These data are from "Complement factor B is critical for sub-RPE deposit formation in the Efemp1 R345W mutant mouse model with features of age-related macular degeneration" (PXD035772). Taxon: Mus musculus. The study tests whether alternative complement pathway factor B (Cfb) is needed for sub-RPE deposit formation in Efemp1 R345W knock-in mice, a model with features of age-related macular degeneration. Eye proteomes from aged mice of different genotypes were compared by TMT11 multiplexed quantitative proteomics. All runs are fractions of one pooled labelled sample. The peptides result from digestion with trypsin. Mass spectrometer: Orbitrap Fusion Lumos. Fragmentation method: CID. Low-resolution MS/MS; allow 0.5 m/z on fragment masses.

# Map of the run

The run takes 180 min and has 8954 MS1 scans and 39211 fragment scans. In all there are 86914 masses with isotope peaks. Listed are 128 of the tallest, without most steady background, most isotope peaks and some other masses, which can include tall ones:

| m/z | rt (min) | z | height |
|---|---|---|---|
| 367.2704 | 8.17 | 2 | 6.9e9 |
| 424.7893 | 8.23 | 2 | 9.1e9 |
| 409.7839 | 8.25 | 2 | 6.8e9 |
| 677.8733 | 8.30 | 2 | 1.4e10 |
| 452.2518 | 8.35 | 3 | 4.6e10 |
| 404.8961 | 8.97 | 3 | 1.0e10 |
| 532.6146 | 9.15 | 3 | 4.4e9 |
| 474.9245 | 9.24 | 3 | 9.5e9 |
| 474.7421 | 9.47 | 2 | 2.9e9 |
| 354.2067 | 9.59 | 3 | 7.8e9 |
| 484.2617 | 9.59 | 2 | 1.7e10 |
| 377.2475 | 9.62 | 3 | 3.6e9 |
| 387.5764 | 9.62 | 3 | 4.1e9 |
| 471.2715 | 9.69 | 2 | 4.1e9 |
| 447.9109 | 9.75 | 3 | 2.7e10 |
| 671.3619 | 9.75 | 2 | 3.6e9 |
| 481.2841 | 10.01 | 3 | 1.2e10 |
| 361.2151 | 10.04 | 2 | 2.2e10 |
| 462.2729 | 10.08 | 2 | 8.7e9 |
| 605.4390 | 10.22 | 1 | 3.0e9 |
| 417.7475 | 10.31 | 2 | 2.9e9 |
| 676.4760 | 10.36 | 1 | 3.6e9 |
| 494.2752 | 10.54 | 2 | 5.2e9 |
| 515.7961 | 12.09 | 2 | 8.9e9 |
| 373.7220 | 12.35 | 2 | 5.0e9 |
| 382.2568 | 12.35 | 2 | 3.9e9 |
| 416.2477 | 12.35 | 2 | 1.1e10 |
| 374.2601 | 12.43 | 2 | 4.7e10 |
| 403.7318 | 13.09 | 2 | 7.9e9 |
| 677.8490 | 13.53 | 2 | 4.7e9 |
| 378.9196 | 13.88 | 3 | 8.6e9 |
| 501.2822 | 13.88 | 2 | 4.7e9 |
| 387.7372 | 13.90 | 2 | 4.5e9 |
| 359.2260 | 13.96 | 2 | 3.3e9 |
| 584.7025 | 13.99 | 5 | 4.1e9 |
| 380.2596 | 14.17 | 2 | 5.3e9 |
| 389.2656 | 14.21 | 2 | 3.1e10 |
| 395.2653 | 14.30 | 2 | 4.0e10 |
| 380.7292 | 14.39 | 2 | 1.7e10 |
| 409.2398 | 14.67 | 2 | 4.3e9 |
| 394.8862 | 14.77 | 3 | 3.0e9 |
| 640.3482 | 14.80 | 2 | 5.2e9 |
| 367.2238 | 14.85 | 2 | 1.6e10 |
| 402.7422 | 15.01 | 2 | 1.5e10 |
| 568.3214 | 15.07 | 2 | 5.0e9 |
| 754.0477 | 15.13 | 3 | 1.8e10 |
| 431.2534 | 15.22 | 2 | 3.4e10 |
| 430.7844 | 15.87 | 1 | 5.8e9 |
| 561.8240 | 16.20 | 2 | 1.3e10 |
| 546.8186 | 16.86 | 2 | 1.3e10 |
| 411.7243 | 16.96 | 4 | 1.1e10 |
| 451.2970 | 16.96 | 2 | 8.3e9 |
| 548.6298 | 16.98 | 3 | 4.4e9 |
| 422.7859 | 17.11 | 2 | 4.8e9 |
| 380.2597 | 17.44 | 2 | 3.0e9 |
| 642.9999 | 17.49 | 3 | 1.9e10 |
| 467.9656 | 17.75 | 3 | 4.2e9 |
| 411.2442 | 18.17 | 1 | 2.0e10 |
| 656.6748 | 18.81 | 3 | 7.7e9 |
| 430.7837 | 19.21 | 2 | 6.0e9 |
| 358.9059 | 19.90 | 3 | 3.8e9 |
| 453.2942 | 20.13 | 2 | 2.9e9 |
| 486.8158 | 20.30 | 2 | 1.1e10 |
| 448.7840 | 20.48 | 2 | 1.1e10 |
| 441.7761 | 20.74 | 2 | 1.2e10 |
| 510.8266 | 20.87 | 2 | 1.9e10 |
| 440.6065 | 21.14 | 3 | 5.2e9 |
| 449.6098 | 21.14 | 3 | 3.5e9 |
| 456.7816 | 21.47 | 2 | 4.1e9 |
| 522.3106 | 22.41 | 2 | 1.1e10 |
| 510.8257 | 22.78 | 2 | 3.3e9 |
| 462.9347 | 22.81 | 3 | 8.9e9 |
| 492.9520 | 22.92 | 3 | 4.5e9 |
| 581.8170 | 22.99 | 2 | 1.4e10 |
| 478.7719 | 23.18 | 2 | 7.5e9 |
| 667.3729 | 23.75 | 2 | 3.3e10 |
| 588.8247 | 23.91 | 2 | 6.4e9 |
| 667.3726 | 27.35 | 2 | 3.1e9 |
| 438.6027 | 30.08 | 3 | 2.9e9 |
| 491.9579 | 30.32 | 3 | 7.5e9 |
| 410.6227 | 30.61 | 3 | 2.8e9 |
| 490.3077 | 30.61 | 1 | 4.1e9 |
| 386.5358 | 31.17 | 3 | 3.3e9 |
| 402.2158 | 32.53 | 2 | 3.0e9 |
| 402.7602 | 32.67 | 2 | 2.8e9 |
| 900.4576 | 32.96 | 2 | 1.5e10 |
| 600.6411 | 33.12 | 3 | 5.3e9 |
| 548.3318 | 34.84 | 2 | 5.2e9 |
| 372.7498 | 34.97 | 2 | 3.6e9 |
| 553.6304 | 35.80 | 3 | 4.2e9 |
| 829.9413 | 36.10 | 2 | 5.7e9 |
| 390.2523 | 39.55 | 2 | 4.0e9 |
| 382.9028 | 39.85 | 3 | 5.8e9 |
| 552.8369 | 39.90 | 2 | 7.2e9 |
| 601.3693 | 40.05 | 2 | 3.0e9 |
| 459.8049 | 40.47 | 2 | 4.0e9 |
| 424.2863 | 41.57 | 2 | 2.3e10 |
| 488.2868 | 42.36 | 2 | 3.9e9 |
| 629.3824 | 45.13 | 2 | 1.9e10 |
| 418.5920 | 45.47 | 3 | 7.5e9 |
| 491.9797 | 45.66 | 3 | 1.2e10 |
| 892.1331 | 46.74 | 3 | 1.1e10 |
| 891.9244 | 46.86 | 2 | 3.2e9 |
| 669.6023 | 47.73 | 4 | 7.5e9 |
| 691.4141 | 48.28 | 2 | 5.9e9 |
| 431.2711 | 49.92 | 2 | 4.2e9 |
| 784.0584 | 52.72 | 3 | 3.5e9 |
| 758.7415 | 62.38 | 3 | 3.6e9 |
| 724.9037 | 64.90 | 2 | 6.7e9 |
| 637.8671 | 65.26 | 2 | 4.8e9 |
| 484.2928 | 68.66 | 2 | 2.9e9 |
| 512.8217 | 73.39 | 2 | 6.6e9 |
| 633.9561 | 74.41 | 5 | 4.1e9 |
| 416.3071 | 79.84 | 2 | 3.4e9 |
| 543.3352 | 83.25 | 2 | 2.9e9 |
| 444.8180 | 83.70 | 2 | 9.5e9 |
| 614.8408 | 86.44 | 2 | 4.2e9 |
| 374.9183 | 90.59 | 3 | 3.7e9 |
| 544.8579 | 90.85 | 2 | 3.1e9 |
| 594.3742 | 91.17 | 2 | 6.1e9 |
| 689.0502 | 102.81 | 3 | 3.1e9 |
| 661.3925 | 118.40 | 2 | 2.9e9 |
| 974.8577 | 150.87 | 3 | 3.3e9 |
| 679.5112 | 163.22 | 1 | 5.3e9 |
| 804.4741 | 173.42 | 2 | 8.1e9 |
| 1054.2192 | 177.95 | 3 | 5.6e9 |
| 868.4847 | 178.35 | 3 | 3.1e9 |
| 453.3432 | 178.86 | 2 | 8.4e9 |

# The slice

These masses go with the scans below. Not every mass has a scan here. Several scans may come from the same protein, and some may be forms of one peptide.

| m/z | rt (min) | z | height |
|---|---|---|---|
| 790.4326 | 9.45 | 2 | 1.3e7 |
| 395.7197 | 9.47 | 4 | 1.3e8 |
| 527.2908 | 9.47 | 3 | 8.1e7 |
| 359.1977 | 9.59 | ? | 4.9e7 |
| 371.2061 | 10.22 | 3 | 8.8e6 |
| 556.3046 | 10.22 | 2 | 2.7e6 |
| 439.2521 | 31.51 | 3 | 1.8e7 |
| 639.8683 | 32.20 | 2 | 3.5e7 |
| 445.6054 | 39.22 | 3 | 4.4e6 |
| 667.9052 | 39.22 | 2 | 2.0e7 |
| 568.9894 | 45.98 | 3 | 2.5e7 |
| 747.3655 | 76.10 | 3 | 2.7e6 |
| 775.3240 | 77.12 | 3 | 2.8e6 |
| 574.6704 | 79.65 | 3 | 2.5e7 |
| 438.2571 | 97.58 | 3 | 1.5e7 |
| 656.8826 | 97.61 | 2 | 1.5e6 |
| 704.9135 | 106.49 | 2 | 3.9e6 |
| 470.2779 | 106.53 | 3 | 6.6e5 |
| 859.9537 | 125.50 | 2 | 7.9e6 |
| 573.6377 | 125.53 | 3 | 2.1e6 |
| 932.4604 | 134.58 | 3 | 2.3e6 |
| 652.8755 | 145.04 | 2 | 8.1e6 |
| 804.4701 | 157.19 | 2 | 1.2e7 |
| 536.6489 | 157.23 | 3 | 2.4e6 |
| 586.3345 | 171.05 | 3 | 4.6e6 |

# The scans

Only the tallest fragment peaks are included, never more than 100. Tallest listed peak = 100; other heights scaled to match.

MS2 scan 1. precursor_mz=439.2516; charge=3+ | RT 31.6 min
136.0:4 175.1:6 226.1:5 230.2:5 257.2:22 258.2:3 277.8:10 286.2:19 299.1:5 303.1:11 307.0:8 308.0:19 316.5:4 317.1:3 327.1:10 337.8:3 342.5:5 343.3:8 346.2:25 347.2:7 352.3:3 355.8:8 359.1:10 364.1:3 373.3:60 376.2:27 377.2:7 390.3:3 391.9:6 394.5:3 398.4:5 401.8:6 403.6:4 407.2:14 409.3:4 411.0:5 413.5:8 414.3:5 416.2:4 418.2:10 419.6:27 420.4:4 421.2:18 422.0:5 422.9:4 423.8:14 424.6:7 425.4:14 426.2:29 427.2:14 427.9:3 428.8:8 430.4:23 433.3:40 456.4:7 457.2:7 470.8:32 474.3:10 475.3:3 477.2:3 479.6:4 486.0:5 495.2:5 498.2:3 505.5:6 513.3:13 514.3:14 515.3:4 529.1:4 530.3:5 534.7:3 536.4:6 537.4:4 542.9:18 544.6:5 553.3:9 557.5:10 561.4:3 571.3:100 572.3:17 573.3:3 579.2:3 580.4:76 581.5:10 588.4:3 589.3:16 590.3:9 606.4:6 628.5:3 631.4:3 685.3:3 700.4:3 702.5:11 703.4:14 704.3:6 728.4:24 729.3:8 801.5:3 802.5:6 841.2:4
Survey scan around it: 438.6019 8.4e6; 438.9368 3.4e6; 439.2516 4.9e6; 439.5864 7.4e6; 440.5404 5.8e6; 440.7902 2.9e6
Peptide call: [TMT6plex]-LLGGDRWNR (prob. 0.99)
Ions assigned: y1 at 175.1, b4^2+ at 286.2, y5^2+ at 373.3, b6^2+ at 421.2, prec-H2O^3+ at 433.3, b2 at 456.4, b3 at 513.3, b7^2+ at 514.3, b8^2+ at 571.3, y4 at 631.4, b5 at 685.3

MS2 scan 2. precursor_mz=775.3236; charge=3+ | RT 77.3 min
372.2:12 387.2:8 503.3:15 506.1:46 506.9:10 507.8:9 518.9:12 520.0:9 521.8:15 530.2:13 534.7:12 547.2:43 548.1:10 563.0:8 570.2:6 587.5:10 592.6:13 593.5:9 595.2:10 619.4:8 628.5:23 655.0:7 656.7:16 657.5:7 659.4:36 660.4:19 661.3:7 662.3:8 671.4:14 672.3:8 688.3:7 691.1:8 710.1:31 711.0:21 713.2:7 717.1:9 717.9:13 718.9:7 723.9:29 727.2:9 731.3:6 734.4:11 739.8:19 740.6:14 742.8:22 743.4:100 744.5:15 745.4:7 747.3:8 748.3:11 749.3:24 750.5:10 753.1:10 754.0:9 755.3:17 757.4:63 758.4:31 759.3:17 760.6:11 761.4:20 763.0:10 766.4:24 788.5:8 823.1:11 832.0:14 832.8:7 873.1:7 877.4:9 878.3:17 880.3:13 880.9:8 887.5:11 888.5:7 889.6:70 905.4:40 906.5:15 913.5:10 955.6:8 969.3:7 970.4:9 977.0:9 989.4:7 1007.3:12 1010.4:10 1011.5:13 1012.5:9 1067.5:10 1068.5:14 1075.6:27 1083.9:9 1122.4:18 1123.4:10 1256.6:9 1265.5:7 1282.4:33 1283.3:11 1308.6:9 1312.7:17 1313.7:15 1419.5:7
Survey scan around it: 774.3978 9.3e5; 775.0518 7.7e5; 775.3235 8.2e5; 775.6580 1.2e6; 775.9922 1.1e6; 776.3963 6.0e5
Peptide call: [TMT6plex]-C[Carbamidomethyl]IPASFHC[Carbamidomethyl]DEESDC[Carbamidomethyl]PDR (prob. 0.99)
Ions assigned: y3 at 387.2, b2 at 503.3, b7^2+ at 521.8, y4-NH3 at 530.2, y4 at 547.2, y4 isotope at 548.1, b9^2+ at 659.4, y5 at 662.3, b4 at 671.4, b4 isotope at 672.3, y11^2+ at 710.1, b10^2+ at 723.9, y6-H2O at 731.3, y6 at 749.3, y6 isotope at 750.5, b11^2+ at 788.5, b12^2+ at 832.0, y7 at 878.3, b6-H2O at 887.5, b6-H2O isotope at 888.5, b13^2+ at 889.6, b6 at 905.4, b6 isotope at 906.5, b14^2+ at 969.3, y8-H2O at 989.4, y8 at 1007.3, b16^2+ at 1075.6, y9 at 1122.4, y9 isotope at 1123.4, y10-NH3 at 1265.5, y10 at 1282.4, y10 isotope at 1283.3, y11 at 1419.5

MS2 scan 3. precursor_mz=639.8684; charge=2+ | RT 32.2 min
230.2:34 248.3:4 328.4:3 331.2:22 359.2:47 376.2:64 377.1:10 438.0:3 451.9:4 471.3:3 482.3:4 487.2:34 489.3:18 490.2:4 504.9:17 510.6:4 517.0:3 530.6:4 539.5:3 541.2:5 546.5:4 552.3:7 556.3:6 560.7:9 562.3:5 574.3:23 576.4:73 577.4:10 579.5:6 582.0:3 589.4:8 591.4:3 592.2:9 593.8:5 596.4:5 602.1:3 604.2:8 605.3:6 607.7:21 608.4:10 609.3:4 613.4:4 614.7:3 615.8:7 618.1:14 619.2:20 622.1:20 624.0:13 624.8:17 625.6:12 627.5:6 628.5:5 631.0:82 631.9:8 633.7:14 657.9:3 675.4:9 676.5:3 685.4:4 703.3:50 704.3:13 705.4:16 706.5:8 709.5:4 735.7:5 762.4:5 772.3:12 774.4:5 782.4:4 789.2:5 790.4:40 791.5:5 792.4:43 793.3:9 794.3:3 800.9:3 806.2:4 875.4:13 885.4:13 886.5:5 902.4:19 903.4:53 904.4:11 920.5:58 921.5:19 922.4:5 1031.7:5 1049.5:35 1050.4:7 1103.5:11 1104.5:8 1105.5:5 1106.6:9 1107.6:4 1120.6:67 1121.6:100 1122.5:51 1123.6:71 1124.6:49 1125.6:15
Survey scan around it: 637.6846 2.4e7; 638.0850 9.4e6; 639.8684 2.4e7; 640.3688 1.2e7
Peptide call: [TMT6plex]-EQSESIK[TMT6plex] (prob. 0.85); or [TMT6plex]-EQSESLK[TMT6plex] (prob. 0.10)
The I/L forms fit the peaks equally well.
Ions assigned (best match): a1 at 331.2, b1 at 359.2, y1 at 376.2, y1 isotope at 377.1, y2-H2O at 471.3, b2 at 487.2, y2 at 489.3, y2 isotope at 490.2, b3-H2O at 556.3, b3 at 574.3, y3 at 576.4, y3 isotope at 577.4, prec-H2O^2+ at 631.0, a4 at 675.4, b4-H2O at 685.4, b4 at 703.3, b4 isotope at 704.3, y4 at 705.4, y4 isotope at 706.5, a5 at 762.4, b5-H2O at 772.3, y5-H2O at 774.4, b5 at 790.4, b5 isotope at 791.5, y5 at 792.4, y5 isotope at 793.3, a6 at 875.4, b6-H2O at 885.4, b6 at 903.4, b6 isotope at 904.4, y6 at 920.5, y6 isotope at 921.5

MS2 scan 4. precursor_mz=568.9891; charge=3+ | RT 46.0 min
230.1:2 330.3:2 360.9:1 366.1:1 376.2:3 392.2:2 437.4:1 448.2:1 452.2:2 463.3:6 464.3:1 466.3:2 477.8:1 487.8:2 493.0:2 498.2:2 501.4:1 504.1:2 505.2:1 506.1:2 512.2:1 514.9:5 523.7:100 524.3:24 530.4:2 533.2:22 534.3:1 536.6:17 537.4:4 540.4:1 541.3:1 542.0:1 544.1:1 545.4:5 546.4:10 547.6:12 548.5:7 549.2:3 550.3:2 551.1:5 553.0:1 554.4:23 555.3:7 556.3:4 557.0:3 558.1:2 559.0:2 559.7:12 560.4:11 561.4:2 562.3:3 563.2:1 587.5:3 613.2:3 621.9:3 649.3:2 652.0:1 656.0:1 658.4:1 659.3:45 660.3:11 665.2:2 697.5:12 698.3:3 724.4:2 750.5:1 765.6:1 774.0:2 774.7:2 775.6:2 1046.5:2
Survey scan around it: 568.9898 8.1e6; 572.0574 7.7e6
Peptide call: [TMT6plex]-RESEVTDPVSK[TMT6plex] (prob. 0.99)
Ions assigned: y1 at 376.2, y2 at 463.3, y2 isotope at 464.3, b7^2+ at 523.7, y3 at 562.3, y3 isotope at 563.2, b9^2+ at 621.9, y4 at 659.3, b10^2+ at 665.2, b7 at 1046.5

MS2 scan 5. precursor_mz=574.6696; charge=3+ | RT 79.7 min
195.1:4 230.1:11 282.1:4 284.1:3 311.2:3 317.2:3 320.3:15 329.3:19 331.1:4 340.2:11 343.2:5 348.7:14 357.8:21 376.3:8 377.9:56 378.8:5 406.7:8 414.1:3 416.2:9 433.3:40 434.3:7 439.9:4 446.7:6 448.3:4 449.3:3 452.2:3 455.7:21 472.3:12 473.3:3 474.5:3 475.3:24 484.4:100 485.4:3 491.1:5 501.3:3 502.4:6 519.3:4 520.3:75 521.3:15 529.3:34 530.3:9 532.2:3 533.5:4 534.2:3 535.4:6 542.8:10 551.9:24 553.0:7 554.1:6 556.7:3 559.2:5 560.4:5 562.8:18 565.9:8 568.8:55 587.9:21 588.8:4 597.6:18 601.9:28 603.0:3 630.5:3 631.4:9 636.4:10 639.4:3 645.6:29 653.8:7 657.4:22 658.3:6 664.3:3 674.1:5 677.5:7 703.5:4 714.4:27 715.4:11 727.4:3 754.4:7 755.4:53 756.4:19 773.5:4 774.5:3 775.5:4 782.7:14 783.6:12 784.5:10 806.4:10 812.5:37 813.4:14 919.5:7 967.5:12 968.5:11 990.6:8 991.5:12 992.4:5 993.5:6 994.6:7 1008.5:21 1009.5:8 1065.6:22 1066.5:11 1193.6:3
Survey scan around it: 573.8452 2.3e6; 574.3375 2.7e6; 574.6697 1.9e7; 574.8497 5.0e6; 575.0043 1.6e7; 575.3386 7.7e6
Peptide call: [TMT6plex]-SVLPEGPVGHSGK[TMT6plex] (prob. 0.99)
Ions assigned: b1 at 317.2, y4^2+ at 329.3, y5^2+ at 357.8, y1 at 376.3, b2 at 416.2, y2 at 433.3, y2 isotope at 434.3, y7^2+ or b7^2+ at 455.7, y8-H2O^2+ at 475.3, y8^2+ at 484.4, a3 at 501.3, y3-H2O at 502.4, y3 at 520.3, y3 isotope at 521.3, b3 at 529.3, b3 isotope at 530.3, prec-H2O^3+ at 568.8, y10^2+ at 597.6, b10^2+ at 601.9, b11-H2O^2+ at 636.4, y4-H2O at 639.4, b11^2+ at 645.6, y11^2+ at 653.8, y4 at 657.4, y4 isotope at 658.3, y12^2+ at 703.5, y5 at 714.4, y5 isotope at 715.4, b5 at 755.4, b5 isotope at 756.4, b6 at 812.5, y8 at 967.5, b8-H2O at 990.6, b8 at 1008.5, b8 isotope at 1009.5, b9 at 1065.6, b9 isotope at 1066.5, y10 at 1193.6

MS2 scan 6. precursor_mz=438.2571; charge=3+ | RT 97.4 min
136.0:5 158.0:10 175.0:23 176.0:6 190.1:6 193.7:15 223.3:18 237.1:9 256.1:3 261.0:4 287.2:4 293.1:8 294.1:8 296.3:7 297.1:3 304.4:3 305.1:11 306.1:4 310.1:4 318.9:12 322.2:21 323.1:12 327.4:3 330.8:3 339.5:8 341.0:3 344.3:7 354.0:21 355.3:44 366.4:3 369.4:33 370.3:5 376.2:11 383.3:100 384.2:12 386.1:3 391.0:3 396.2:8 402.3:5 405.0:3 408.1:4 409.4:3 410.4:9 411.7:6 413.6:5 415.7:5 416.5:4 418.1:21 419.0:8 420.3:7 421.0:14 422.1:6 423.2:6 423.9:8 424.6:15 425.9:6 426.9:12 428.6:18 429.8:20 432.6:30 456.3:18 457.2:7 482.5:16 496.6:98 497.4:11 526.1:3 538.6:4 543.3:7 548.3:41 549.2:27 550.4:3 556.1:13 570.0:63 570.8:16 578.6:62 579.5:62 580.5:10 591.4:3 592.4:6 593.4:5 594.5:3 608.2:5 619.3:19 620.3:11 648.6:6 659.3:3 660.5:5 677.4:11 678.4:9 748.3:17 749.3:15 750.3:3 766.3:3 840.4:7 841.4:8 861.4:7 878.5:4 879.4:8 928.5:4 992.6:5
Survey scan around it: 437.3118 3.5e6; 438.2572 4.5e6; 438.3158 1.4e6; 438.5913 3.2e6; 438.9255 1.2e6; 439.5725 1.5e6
Peptide call: [TMT6plex]-RSYEIIFR (prob. 0.99)
Ions assigned: imm(Y) at 136.0, y1-NH3 at 158.0, y1 at 175.0, b1^2+ at 193.7, b2^2+ at 237.1, y2-NH3 at 305.1, b3^2+ at 318.9, y2 at 322.2, b4^2+ at 383.3, b1 at 386.1, y3-NH3 at 418.1, y6^2+ at 421.0, prec-H2O^3+ at 432.6, b6^2+ at 496.6, y4 at 548.3, b7^2+ at 570.0, b3-NH3 at 619.3, y5 at 677.4, y6 at 840.4, b5 at 878.5

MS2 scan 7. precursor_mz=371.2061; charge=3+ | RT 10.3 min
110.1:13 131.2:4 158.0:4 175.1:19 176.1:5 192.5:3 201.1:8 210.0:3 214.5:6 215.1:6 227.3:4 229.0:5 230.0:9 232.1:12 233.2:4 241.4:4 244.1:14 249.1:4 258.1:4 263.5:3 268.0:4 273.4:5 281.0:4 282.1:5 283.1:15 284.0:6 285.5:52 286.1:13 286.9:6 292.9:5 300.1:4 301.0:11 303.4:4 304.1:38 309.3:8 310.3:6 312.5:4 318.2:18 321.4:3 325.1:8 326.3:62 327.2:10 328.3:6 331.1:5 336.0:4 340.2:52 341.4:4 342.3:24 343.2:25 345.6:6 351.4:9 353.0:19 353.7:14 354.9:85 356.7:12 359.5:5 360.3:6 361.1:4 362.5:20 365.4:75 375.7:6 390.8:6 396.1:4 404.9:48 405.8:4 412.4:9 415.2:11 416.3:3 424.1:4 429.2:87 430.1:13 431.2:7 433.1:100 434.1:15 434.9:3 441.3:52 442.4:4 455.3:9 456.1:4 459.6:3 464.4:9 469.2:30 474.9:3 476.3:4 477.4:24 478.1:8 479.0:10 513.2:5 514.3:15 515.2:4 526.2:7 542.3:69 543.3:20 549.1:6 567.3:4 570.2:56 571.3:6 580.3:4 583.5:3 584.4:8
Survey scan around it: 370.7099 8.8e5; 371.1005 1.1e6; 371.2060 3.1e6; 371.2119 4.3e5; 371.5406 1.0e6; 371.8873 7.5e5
Peptide call: [TMT6plex]-AQLHEER (prob. 0.99)
Ions assigned: imm(H) at 110.1, y1 at 175.1, y4^2+ at 285.5, y2 at 304.1, b4^2+ at 340.2, y5^2+ at 342.3, prec-H2O^3+ at 365.4, b5^2+ at 404.9, y3-H2O at 415.2, y3-H2O isotope at 416.3, b2 at 429.2, b2 isotope at 430.1, y3 at 433.1, y3 isotope at 434.1, b6^2+ at 469.2, a3 at 514.3, b3 at 542.3, b3 isotope at 543.3, y4 at 570.2, y4 isotope at 571.3

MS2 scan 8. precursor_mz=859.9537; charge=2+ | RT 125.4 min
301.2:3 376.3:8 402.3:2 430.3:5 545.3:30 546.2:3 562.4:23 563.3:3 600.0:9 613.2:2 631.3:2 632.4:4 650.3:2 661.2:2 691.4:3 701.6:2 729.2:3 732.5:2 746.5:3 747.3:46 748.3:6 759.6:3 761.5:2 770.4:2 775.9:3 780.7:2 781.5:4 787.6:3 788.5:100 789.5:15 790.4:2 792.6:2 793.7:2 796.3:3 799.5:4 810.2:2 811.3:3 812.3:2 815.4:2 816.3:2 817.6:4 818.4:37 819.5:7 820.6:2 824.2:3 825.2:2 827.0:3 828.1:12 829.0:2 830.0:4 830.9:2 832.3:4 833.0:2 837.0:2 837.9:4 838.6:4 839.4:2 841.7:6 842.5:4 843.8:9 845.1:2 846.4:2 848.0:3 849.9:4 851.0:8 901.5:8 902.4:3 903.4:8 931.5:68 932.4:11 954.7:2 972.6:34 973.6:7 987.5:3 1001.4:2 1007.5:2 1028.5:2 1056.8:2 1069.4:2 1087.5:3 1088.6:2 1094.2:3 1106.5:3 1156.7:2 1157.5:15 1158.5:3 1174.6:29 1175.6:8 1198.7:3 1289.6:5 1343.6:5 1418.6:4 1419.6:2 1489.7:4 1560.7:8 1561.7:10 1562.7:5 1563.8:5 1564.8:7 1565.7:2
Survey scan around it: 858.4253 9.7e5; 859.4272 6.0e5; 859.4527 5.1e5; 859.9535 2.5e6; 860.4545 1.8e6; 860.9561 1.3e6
Peptide call: [TMT6plex]-AEDSDAIPEWK[TMT6plex] (prob. 0.99)
Ions assigned: b1 at 301.2, y1 at 376.3, a2 at 402.3, b2 at 430.3, b3 at 545.3, b3 isotope at 546.2, y2 at 562.4, y2 isotope at 563.3, b4 at 632.4, y3 at 691.4, b5 at 747.3, b5 isotope at 748.3, y4 at 788.5, y4 isotope at 789.5, b6 at 818.4, b6 isotope at 819.5, prec-H2O^2+ at 851.0, y5 at 901.5, y5 isotope at 902.4, a7 at 903.4, b7 at 931.5, b7 isotope at 932.4, y6 at 972.6, y6 isotope at 973.6, b8 at 1028.5, y7 at 1087.5, y7 isotope at 1088.6, b9 at 1157.5, b9 isotope at 1158.5, y8 at 1174.6, y8 isotope at 1175.6, y9 at 1289.6, b10 at 1343.6, y10 at 1418.6, y10 isotope at 1419.6

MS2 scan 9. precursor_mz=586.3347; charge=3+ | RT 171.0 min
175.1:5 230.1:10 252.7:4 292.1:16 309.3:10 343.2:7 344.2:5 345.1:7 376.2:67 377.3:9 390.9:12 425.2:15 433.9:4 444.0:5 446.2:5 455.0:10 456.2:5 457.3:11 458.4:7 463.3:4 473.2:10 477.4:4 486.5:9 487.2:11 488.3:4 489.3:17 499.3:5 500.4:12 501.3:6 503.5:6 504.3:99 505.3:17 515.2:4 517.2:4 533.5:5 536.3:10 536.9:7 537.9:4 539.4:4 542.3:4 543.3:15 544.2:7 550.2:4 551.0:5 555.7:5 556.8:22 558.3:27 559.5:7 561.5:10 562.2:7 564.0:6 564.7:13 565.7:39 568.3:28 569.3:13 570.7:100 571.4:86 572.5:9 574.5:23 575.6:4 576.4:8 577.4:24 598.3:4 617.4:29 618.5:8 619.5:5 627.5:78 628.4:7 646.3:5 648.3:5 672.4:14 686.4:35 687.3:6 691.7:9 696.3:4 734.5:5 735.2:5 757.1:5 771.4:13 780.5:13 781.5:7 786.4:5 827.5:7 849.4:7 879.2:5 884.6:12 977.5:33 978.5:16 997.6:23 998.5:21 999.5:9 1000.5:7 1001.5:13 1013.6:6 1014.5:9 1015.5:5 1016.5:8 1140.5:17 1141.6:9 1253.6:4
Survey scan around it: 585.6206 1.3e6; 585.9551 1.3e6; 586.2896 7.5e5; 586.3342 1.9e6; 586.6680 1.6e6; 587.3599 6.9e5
Peptide call: [TMT6plex]-DELVYQYLQK[TMT6plex] (prob. 0.99)
Ions assigned: y3^2+ at 309.3, b1 at 345.1, y1 at 376.2, y1 isotope at 377.3, y4^2+ at 390.9, b5^2+ at 425.2, y5^2+ at 455.0, y2-NH3 at 487.2, y2-NH3 isotope at 488.3, b6^2+ at 489.3, y2 at 504.3, y2 isotope at 505.3, y6^2+ at 536.3, b7^2+ at 570.7, y3 at 617.4, y3 isotope at 618.5, b8^2+ at 627.5, b4 at 686.4, b4 isotope at 687.3, b9^2+ at 691.7, y4 at 780.5, y4 isotope at 781.5, b5 at 849.4, b6 at 977.5, b6 isotope at 978.5, b7 at 1140.5, b7 isotope at 1141.6, b8 at 1253.6

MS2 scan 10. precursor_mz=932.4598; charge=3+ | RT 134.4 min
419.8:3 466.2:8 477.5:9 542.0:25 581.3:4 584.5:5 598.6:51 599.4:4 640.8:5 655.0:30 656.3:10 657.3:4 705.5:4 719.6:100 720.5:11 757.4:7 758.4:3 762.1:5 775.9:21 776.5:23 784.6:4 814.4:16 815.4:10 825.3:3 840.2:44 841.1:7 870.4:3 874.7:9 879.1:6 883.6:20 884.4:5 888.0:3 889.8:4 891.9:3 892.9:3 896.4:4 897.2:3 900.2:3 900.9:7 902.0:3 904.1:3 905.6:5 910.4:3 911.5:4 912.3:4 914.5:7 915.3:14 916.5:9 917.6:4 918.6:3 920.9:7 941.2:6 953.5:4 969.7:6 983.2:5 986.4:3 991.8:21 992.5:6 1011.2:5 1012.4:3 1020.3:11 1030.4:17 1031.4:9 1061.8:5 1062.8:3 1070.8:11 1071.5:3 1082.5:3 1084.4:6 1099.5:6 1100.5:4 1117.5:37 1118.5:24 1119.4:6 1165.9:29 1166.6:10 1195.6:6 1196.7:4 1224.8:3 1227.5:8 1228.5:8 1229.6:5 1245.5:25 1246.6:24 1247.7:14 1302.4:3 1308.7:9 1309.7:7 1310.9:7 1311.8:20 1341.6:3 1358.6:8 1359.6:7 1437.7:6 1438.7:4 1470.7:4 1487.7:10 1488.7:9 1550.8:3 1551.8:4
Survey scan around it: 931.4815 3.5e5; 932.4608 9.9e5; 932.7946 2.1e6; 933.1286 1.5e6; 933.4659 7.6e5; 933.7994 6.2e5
Peptide call: [TMT6plex]-TIHQEDELIEIQSDTGTW[Trp->Kynurenin]YQR (prob. 0.90)
Ions assigned: y3 at 466.2, b6^2+ at 477.5, b7^2+ at 542.0, b3 at 581.3, b8^2+ at 598.6, b9^2+ at 655.0, y4 at 656.3, y4 isotope at 657.3, b10^2+ at 719.6, y5 at 757.4, y5 isotope at 758.4, b11^2+ at 775.9, y6 at 814.4, y6 isotope at 815.4, b12^2+ at 840.2, b13^2+ at 883.6, y7 at 915.3, y7 isotope at 916.5, b6 at 953.5, b15^2+ at 991.8, b16^2+ at 1020.3, y8 at 1030.4, y8 isotope at 1031.4, b17^2+ at 1070.8, b7 at 1082.5, y9 at 1117.5, y9 isotope at 1118.5, b18^2+ at 1165.9, b8 at 1195.6, b8 isotope at 1196.7, y10-H2O at 1227.5, y10-NH3 at 1228.5, y10-NH3 isotope at 1229.6, y10 at 1245.5, y10 isotope at 1246.6, b9 at 1308.7, b9 isotope at 1309.7, y11 at 1358.6, y11 isotope at 1359.6, b10 at 1437.7, b10 isotope at 1438.7, y12 at 1487.7, y12 isotope at 1488.7, b11 at 1550.8

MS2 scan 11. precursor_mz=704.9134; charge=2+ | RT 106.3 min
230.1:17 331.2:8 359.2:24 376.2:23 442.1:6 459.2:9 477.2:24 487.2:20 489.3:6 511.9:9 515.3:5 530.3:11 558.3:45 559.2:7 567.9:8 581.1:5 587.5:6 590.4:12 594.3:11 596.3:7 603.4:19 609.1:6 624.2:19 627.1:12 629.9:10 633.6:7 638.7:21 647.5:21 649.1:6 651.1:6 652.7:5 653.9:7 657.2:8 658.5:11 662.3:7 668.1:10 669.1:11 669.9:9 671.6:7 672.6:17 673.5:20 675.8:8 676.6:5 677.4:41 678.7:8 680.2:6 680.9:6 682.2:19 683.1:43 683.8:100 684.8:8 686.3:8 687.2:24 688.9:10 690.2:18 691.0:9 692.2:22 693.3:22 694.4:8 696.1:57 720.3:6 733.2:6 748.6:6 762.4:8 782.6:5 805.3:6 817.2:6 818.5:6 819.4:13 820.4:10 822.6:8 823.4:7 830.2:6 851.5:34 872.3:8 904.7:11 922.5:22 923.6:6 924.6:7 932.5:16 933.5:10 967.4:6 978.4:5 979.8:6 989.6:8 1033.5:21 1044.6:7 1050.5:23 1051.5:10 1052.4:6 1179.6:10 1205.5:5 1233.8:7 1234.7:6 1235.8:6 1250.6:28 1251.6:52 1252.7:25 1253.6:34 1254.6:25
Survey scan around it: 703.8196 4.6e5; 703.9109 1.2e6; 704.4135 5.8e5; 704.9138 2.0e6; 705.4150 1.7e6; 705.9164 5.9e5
Peptide call: [TMT6plex]-EQAFGGLTK[TMT6plex] (prob. 0.99)
Ions assigned: a1 at 331.2, b1 at 359.2, y1 at 376.2, a2 at 459.2, y2 at 477.2, b2 at 487.2, a3 at 530.3, b3 at 558.3, b3 isotope at 559.2, y3 at 590.4, prec-H2O^2+ at 696.1, b5 at 762.4, b6 at 819.4, y6 at 851.5, y7 at 922.5, y7 isotope at 923.6, b7 at 932.5, b7 isotope at 933.5, b8 at 1033.5, y8 at 1050.5, y8 isotope at 1051.5

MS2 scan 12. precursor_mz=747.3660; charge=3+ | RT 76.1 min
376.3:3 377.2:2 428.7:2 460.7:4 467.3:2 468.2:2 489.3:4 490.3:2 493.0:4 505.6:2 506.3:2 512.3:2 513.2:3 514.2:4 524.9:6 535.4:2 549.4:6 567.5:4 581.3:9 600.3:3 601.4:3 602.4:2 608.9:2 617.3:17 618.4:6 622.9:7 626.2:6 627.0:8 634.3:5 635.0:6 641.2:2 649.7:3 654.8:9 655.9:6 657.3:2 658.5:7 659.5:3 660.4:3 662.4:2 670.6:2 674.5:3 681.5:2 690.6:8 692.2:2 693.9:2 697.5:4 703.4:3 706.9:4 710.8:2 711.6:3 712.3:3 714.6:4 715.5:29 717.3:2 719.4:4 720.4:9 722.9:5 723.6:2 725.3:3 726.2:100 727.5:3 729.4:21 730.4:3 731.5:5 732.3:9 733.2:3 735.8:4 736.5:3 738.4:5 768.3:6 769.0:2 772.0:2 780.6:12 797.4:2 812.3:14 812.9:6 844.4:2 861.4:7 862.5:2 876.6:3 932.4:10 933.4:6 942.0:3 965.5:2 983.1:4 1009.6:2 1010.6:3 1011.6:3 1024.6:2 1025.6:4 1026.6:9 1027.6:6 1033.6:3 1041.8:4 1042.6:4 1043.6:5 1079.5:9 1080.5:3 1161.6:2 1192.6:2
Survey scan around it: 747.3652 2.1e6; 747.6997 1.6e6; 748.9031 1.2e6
Peptide call: [TMT6plex]-REEM[Oxidation]EQLFAEDQGGVTR (prob. 0.99)
Ions assigned: y5 at 489.3, b7^2+ at 581.3, y6-NH3 at 600.3, y6 at 617.3, y6 isotope at 618.4, b8^2+ at 654.8, y7 at 732.3, y7 isotope at 733.2, b11^2+ at 812.3, y8 at 861.4, y8 isotope at 862.5, y9 at 932.4, y10 at 1079.5, y10 isotope at 1080.5, y11 at 1192.6

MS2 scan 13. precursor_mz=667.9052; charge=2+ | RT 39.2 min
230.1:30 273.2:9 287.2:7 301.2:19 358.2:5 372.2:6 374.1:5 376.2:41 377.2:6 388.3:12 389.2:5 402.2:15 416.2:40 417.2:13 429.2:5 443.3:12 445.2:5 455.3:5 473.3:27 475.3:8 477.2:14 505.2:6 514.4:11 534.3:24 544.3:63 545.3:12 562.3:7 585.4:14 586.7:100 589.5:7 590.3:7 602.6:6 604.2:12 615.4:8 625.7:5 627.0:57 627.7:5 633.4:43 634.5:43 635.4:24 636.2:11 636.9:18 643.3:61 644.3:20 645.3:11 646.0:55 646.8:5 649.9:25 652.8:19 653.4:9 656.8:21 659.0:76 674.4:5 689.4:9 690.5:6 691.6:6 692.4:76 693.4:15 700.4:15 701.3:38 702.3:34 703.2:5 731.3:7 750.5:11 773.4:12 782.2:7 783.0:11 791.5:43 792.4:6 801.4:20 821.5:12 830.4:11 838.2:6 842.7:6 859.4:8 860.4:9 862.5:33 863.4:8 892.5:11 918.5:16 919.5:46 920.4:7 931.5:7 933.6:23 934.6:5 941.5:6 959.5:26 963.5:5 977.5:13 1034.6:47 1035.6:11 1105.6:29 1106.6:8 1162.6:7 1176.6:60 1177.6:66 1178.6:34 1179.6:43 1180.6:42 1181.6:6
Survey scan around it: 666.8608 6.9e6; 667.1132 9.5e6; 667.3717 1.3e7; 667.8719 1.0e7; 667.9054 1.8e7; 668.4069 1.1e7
Peptide call: [TMT6plex]-ATAAVGTGTK[TMT6plex] (prob. 0.99)
Ions assigned: a1 at 273.2, b1 at 301.2, y1-H2O at 358.2, y1 at 376.2, y1 isotope at 377.2, b2 at 402.2, a3 at 445.2, b3-H2O at 455.3, b3 at 473.3, y2 at 477.2, y3 at 534.3, b4 at 544.3, b4 isotope at 545.3, a5 at 615.4, b5 at 643.3, b5 isotope at 644.3, prec-H2O^2+ at 659.0, y5-H2O at 674.4, y5 at 692.4, y5 isotope at 693.4, b6 at 700.4, y6-H2O or a7 at 773.4, y6 at 791.5, y6 isotope at 792.4, b7 at 801.4, a8 at 830.4, y7 at 862.5, y7 isotope at 863.4, a9 at 931.5, y8 at 933.6, y8 isotope at 934.6, b9-H2O at 941.5, b9 at 959.5, y9 at 1034.6, y9 isotope at 1035.6

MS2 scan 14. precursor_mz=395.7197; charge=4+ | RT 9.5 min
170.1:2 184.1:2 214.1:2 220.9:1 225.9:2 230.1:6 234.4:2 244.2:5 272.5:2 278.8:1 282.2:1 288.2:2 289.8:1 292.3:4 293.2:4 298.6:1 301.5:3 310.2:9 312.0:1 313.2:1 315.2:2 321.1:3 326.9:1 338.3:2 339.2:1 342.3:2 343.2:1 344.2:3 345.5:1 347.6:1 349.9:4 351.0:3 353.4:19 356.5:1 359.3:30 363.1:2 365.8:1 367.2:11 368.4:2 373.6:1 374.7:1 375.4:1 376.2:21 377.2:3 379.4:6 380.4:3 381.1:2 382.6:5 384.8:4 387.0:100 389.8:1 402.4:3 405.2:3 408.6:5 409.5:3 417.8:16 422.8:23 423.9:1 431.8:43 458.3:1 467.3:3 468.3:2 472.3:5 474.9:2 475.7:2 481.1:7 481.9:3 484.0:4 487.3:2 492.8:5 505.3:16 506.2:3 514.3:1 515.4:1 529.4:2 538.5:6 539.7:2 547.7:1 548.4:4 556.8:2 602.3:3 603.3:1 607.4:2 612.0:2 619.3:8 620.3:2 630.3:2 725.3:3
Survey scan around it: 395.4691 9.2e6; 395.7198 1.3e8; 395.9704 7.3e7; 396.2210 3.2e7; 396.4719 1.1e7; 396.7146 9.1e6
Peptide call: [TMT6plex]-HTQEHVNEK[TMT6plex] (prob. 0.99)
Ions assigned: y3^2+ at 310.2, b7^3+ or y4^2+ at 359.3, b1 at 367.2, y1 at 376.2, y1 isotope at 377.2, b5-H2O^2+ at 422.8, b5^2+ at 431.8, y6^2+ at 492.8, y2 at 505.3, y2 isotope at 506.2, y7^2+ at 556.8, y8^2+ at 607.4, y3 at 619.3, y3 isotope at 620.3, b4 at 725.3

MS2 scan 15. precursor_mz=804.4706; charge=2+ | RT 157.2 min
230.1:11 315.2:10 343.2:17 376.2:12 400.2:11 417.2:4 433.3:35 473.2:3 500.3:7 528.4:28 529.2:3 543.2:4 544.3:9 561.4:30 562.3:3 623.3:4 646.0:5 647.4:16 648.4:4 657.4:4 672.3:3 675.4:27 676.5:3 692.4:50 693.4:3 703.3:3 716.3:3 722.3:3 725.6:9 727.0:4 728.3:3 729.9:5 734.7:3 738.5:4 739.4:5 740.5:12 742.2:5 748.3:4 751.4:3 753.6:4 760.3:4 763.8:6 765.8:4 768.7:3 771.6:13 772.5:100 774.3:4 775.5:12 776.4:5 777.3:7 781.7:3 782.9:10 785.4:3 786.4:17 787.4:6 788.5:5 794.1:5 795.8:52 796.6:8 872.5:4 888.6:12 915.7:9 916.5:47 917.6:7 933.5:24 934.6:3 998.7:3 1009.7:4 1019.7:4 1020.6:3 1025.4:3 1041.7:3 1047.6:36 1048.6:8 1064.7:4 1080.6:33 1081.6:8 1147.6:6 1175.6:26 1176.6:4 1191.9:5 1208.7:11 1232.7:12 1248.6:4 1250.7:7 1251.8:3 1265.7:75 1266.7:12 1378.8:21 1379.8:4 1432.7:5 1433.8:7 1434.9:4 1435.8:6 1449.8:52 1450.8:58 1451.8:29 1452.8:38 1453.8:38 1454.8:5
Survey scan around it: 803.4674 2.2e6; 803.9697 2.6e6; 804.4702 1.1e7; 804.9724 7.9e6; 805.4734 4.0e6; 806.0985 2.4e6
Peptide call: [TMT6plex]-IGQFQLMQGK[TMT6plex] (prob. 0.99)
Ions assigned: a1 at 315.2, b1 at 343.2, y1 at 376.2, b2 at 400.2, y2 at 433.3, a3 at 500.3, b3 at 528.4, b3 isotope at 529.2, y3-H2O at 543.2, y3-NH3 at 544.3, y3 at 561.4, y3 isotope at 562.3, a4 at 647.4, b4-H2O at 657.4, b4 at 675.4, b4 isotope at 676.5, y4 at 692.4, y4 isotope at 693.4, a5 at 775.5, b5-H2O at 785.4, b5-NH3 at 786.4, b5-NH3 isotope at 787.4, prec-H2O^2+ at 795.8, a6 at 888.6, b6 at 916.5, b6 isotope at 917.6, y6 at 933.5, y6 isotope at 934.6, b7 at 1047.6, b7 isotope at 1048.6, y7 at 1080.6, y7 isotope at 1081.6, a8 at 1147.6, b8 at 1175.6, b8 isotope at 1176.6, y8 at 1208.7, b9 at 1232.7, y9-NH3 at 1248.6, y9 at 1265.7, y9 isotope at 1266.7

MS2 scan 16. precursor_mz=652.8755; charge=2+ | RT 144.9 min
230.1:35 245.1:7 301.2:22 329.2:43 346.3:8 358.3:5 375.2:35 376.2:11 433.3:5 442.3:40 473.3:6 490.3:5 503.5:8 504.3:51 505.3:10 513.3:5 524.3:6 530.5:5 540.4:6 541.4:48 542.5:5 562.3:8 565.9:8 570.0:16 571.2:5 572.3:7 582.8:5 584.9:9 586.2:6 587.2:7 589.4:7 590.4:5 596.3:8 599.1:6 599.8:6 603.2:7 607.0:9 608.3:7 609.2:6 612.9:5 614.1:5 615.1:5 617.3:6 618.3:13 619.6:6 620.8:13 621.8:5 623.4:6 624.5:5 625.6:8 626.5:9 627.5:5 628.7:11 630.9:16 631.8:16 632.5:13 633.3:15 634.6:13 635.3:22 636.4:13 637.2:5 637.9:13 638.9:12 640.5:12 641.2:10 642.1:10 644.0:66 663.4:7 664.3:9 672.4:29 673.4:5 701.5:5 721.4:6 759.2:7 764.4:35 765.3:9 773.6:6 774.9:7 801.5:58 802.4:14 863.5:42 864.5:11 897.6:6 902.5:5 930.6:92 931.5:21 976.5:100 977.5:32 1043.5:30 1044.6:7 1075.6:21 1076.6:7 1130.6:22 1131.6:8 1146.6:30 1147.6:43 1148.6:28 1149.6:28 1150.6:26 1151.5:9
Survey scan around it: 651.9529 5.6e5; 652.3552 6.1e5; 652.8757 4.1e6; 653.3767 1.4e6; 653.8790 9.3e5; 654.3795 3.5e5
Peptide call: [TMT6plex]-VLVMEEISR (prob. 0.99)
Ions assigned: y2-NH3 at 245.1, a1 at 301.2, b1 at 329.2, y3-NH3 at 358.3, y3 at 375.2, y3 isotope at 376.2, b2 at 442.3, y4 at 504.3, y4 isotope at 505.3, b3 at 541.4, b3 isotope at 542.5, y5 at 633.3, prec-H2O^2+ at 644.0, b4 at 672.4, b4 isotope at 673.4, y6 at 764.4, y6 isotope at 765.3, b5 at 801.5, b5 isotope at 802.4, y7 at 863.5, y7 isotope at 864.5, a6 at 902.5, b6 at 930.6, b6 isotope at 931.5, y8 at 976.5, y8 isotope at 977.5, b7 at 1043.5, b7 isotope at 1044.6, b8 at 1130.6, b8 isotope at 1131.6

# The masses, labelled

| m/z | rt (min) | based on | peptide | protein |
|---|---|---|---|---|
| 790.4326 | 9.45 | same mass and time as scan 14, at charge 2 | [TMT6plex]-HTQEHVNEK[TMT6plex] | Cast |
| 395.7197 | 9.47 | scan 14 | [TMT6plex]-HTQEHVNEK[TMT6plex] | Cast |
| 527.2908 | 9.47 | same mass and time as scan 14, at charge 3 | [TMT6plex]-HTQEHVNEK[TMT6plex] | Cast |
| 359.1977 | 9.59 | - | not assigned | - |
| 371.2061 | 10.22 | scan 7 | [TMT6plex]-AQLHEER | Trip11 |
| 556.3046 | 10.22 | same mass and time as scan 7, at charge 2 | [TMT6plex]-AQLHEER | Trip11 |
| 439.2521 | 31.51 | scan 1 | [TMT6plex]-LLGGDRWNR | Sphkap |
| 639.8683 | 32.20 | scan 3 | [TMT6plex]-EQSESIK[TMT6plex] | Sphkap (or a close relative) |
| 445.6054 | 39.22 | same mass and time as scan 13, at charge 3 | [TMT6plex]-ATAAVGTGTK[TMT6plex] | Rpap3 |
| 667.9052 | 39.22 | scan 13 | [TMT6plex]-ATAAVGTGTK[TMT6plex] | Rpap3 |
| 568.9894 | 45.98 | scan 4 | [TMT6plex]-RESEVTDPVSK[TMT6plex] | Xirp1 |
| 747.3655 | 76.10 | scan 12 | [TMT6plex]-REEM[Oxidation]EQLFAEDQGGVTR | Trip11 |
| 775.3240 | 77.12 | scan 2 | [TMT6plex]-C[Carbamidomethyl]IPASFHC[Carbamidomethyl]DEESDC[Carbamidomethyl]PDR | Hspg2 |
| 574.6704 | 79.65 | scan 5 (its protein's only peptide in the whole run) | [TMT6plex]-SVLPEGPVGHSGK[TMT6plex] | Mpdz (rests on one peptide) |
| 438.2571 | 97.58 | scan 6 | [TMT6plex]-RSYEIIFR | Hspg2 |
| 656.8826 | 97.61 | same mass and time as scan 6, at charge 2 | [TMT6plex]-RSYEIIFR | Hspg2 |
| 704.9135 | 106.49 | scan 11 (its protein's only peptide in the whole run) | [TMT6plex]-EQAFGGLTK[TMT6plex] | Rexo4 (rests on one peptide) |
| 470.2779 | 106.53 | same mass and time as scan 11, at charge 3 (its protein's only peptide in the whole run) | [TMT6plex]-EQAFGGLTK[TMT6plex] | Rexo4 (rests on one peptide) |
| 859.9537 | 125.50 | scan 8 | [TMT6plex]-AEDSDAIPEWK[TMT6plex] | Ank1 |
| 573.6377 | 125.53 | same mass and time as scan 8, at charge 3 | [TMT6plex]-AEDSDAIPEWK[TMT6plex] | Ank1 |
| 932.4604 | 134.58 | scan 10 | [TMT6plex]-TIHQEDELIEIQSDTGTW[Trp->Kynurenin]YQR | Sv2a |
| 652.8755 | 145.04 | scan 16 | [TMT6plex]-VLVMEEISR | Ivd |
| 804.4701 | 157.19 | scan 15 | [TMT6plex]-IGQFQLMQGK[TMT6plex] | Ivd |
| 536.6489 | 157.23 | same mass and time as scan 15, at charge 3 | [TMT6plex]-IGQFQLMQGK[TMT6plex] | Ivd |
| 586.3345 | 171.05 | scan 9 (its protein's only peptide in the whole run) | [TMT6plex]-DELVYQYLQK[TMT6plex] | Nhlrc2 (rests on one peptide) |

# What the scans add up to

- Scans 1 and 3: 2 peptides of A-kinase anchor protein SPHKAP (Sphkap, Q6NSW3). These scans cover residues 1054-1062 and 1572-1578 of its 1687 residues. 1 of the peptides could also come from a close relative.
- Scans 2 and 6: 2 peptides of Basement membrane-specific heparan sulfate proteoglycan core protein (Hspg2, Q05793). These scans cover residues 381-397 and 1457-1464 of its 3707 residues.
- Scans 7 and 12: 2 peptides of Thyroid hormone receptor interactor 11 (Trip11, E9Q512). These scans cover residues 974-980 and 1811-1827 of its 1976 residues.
- Scans 15 and 16: 2 peptides of Isovaleryl-CoA dehydrogenase, mitochondrial (Ivd, Q9JHI5). These scans cover residues 110-118 and 317-326 of its 424 residues.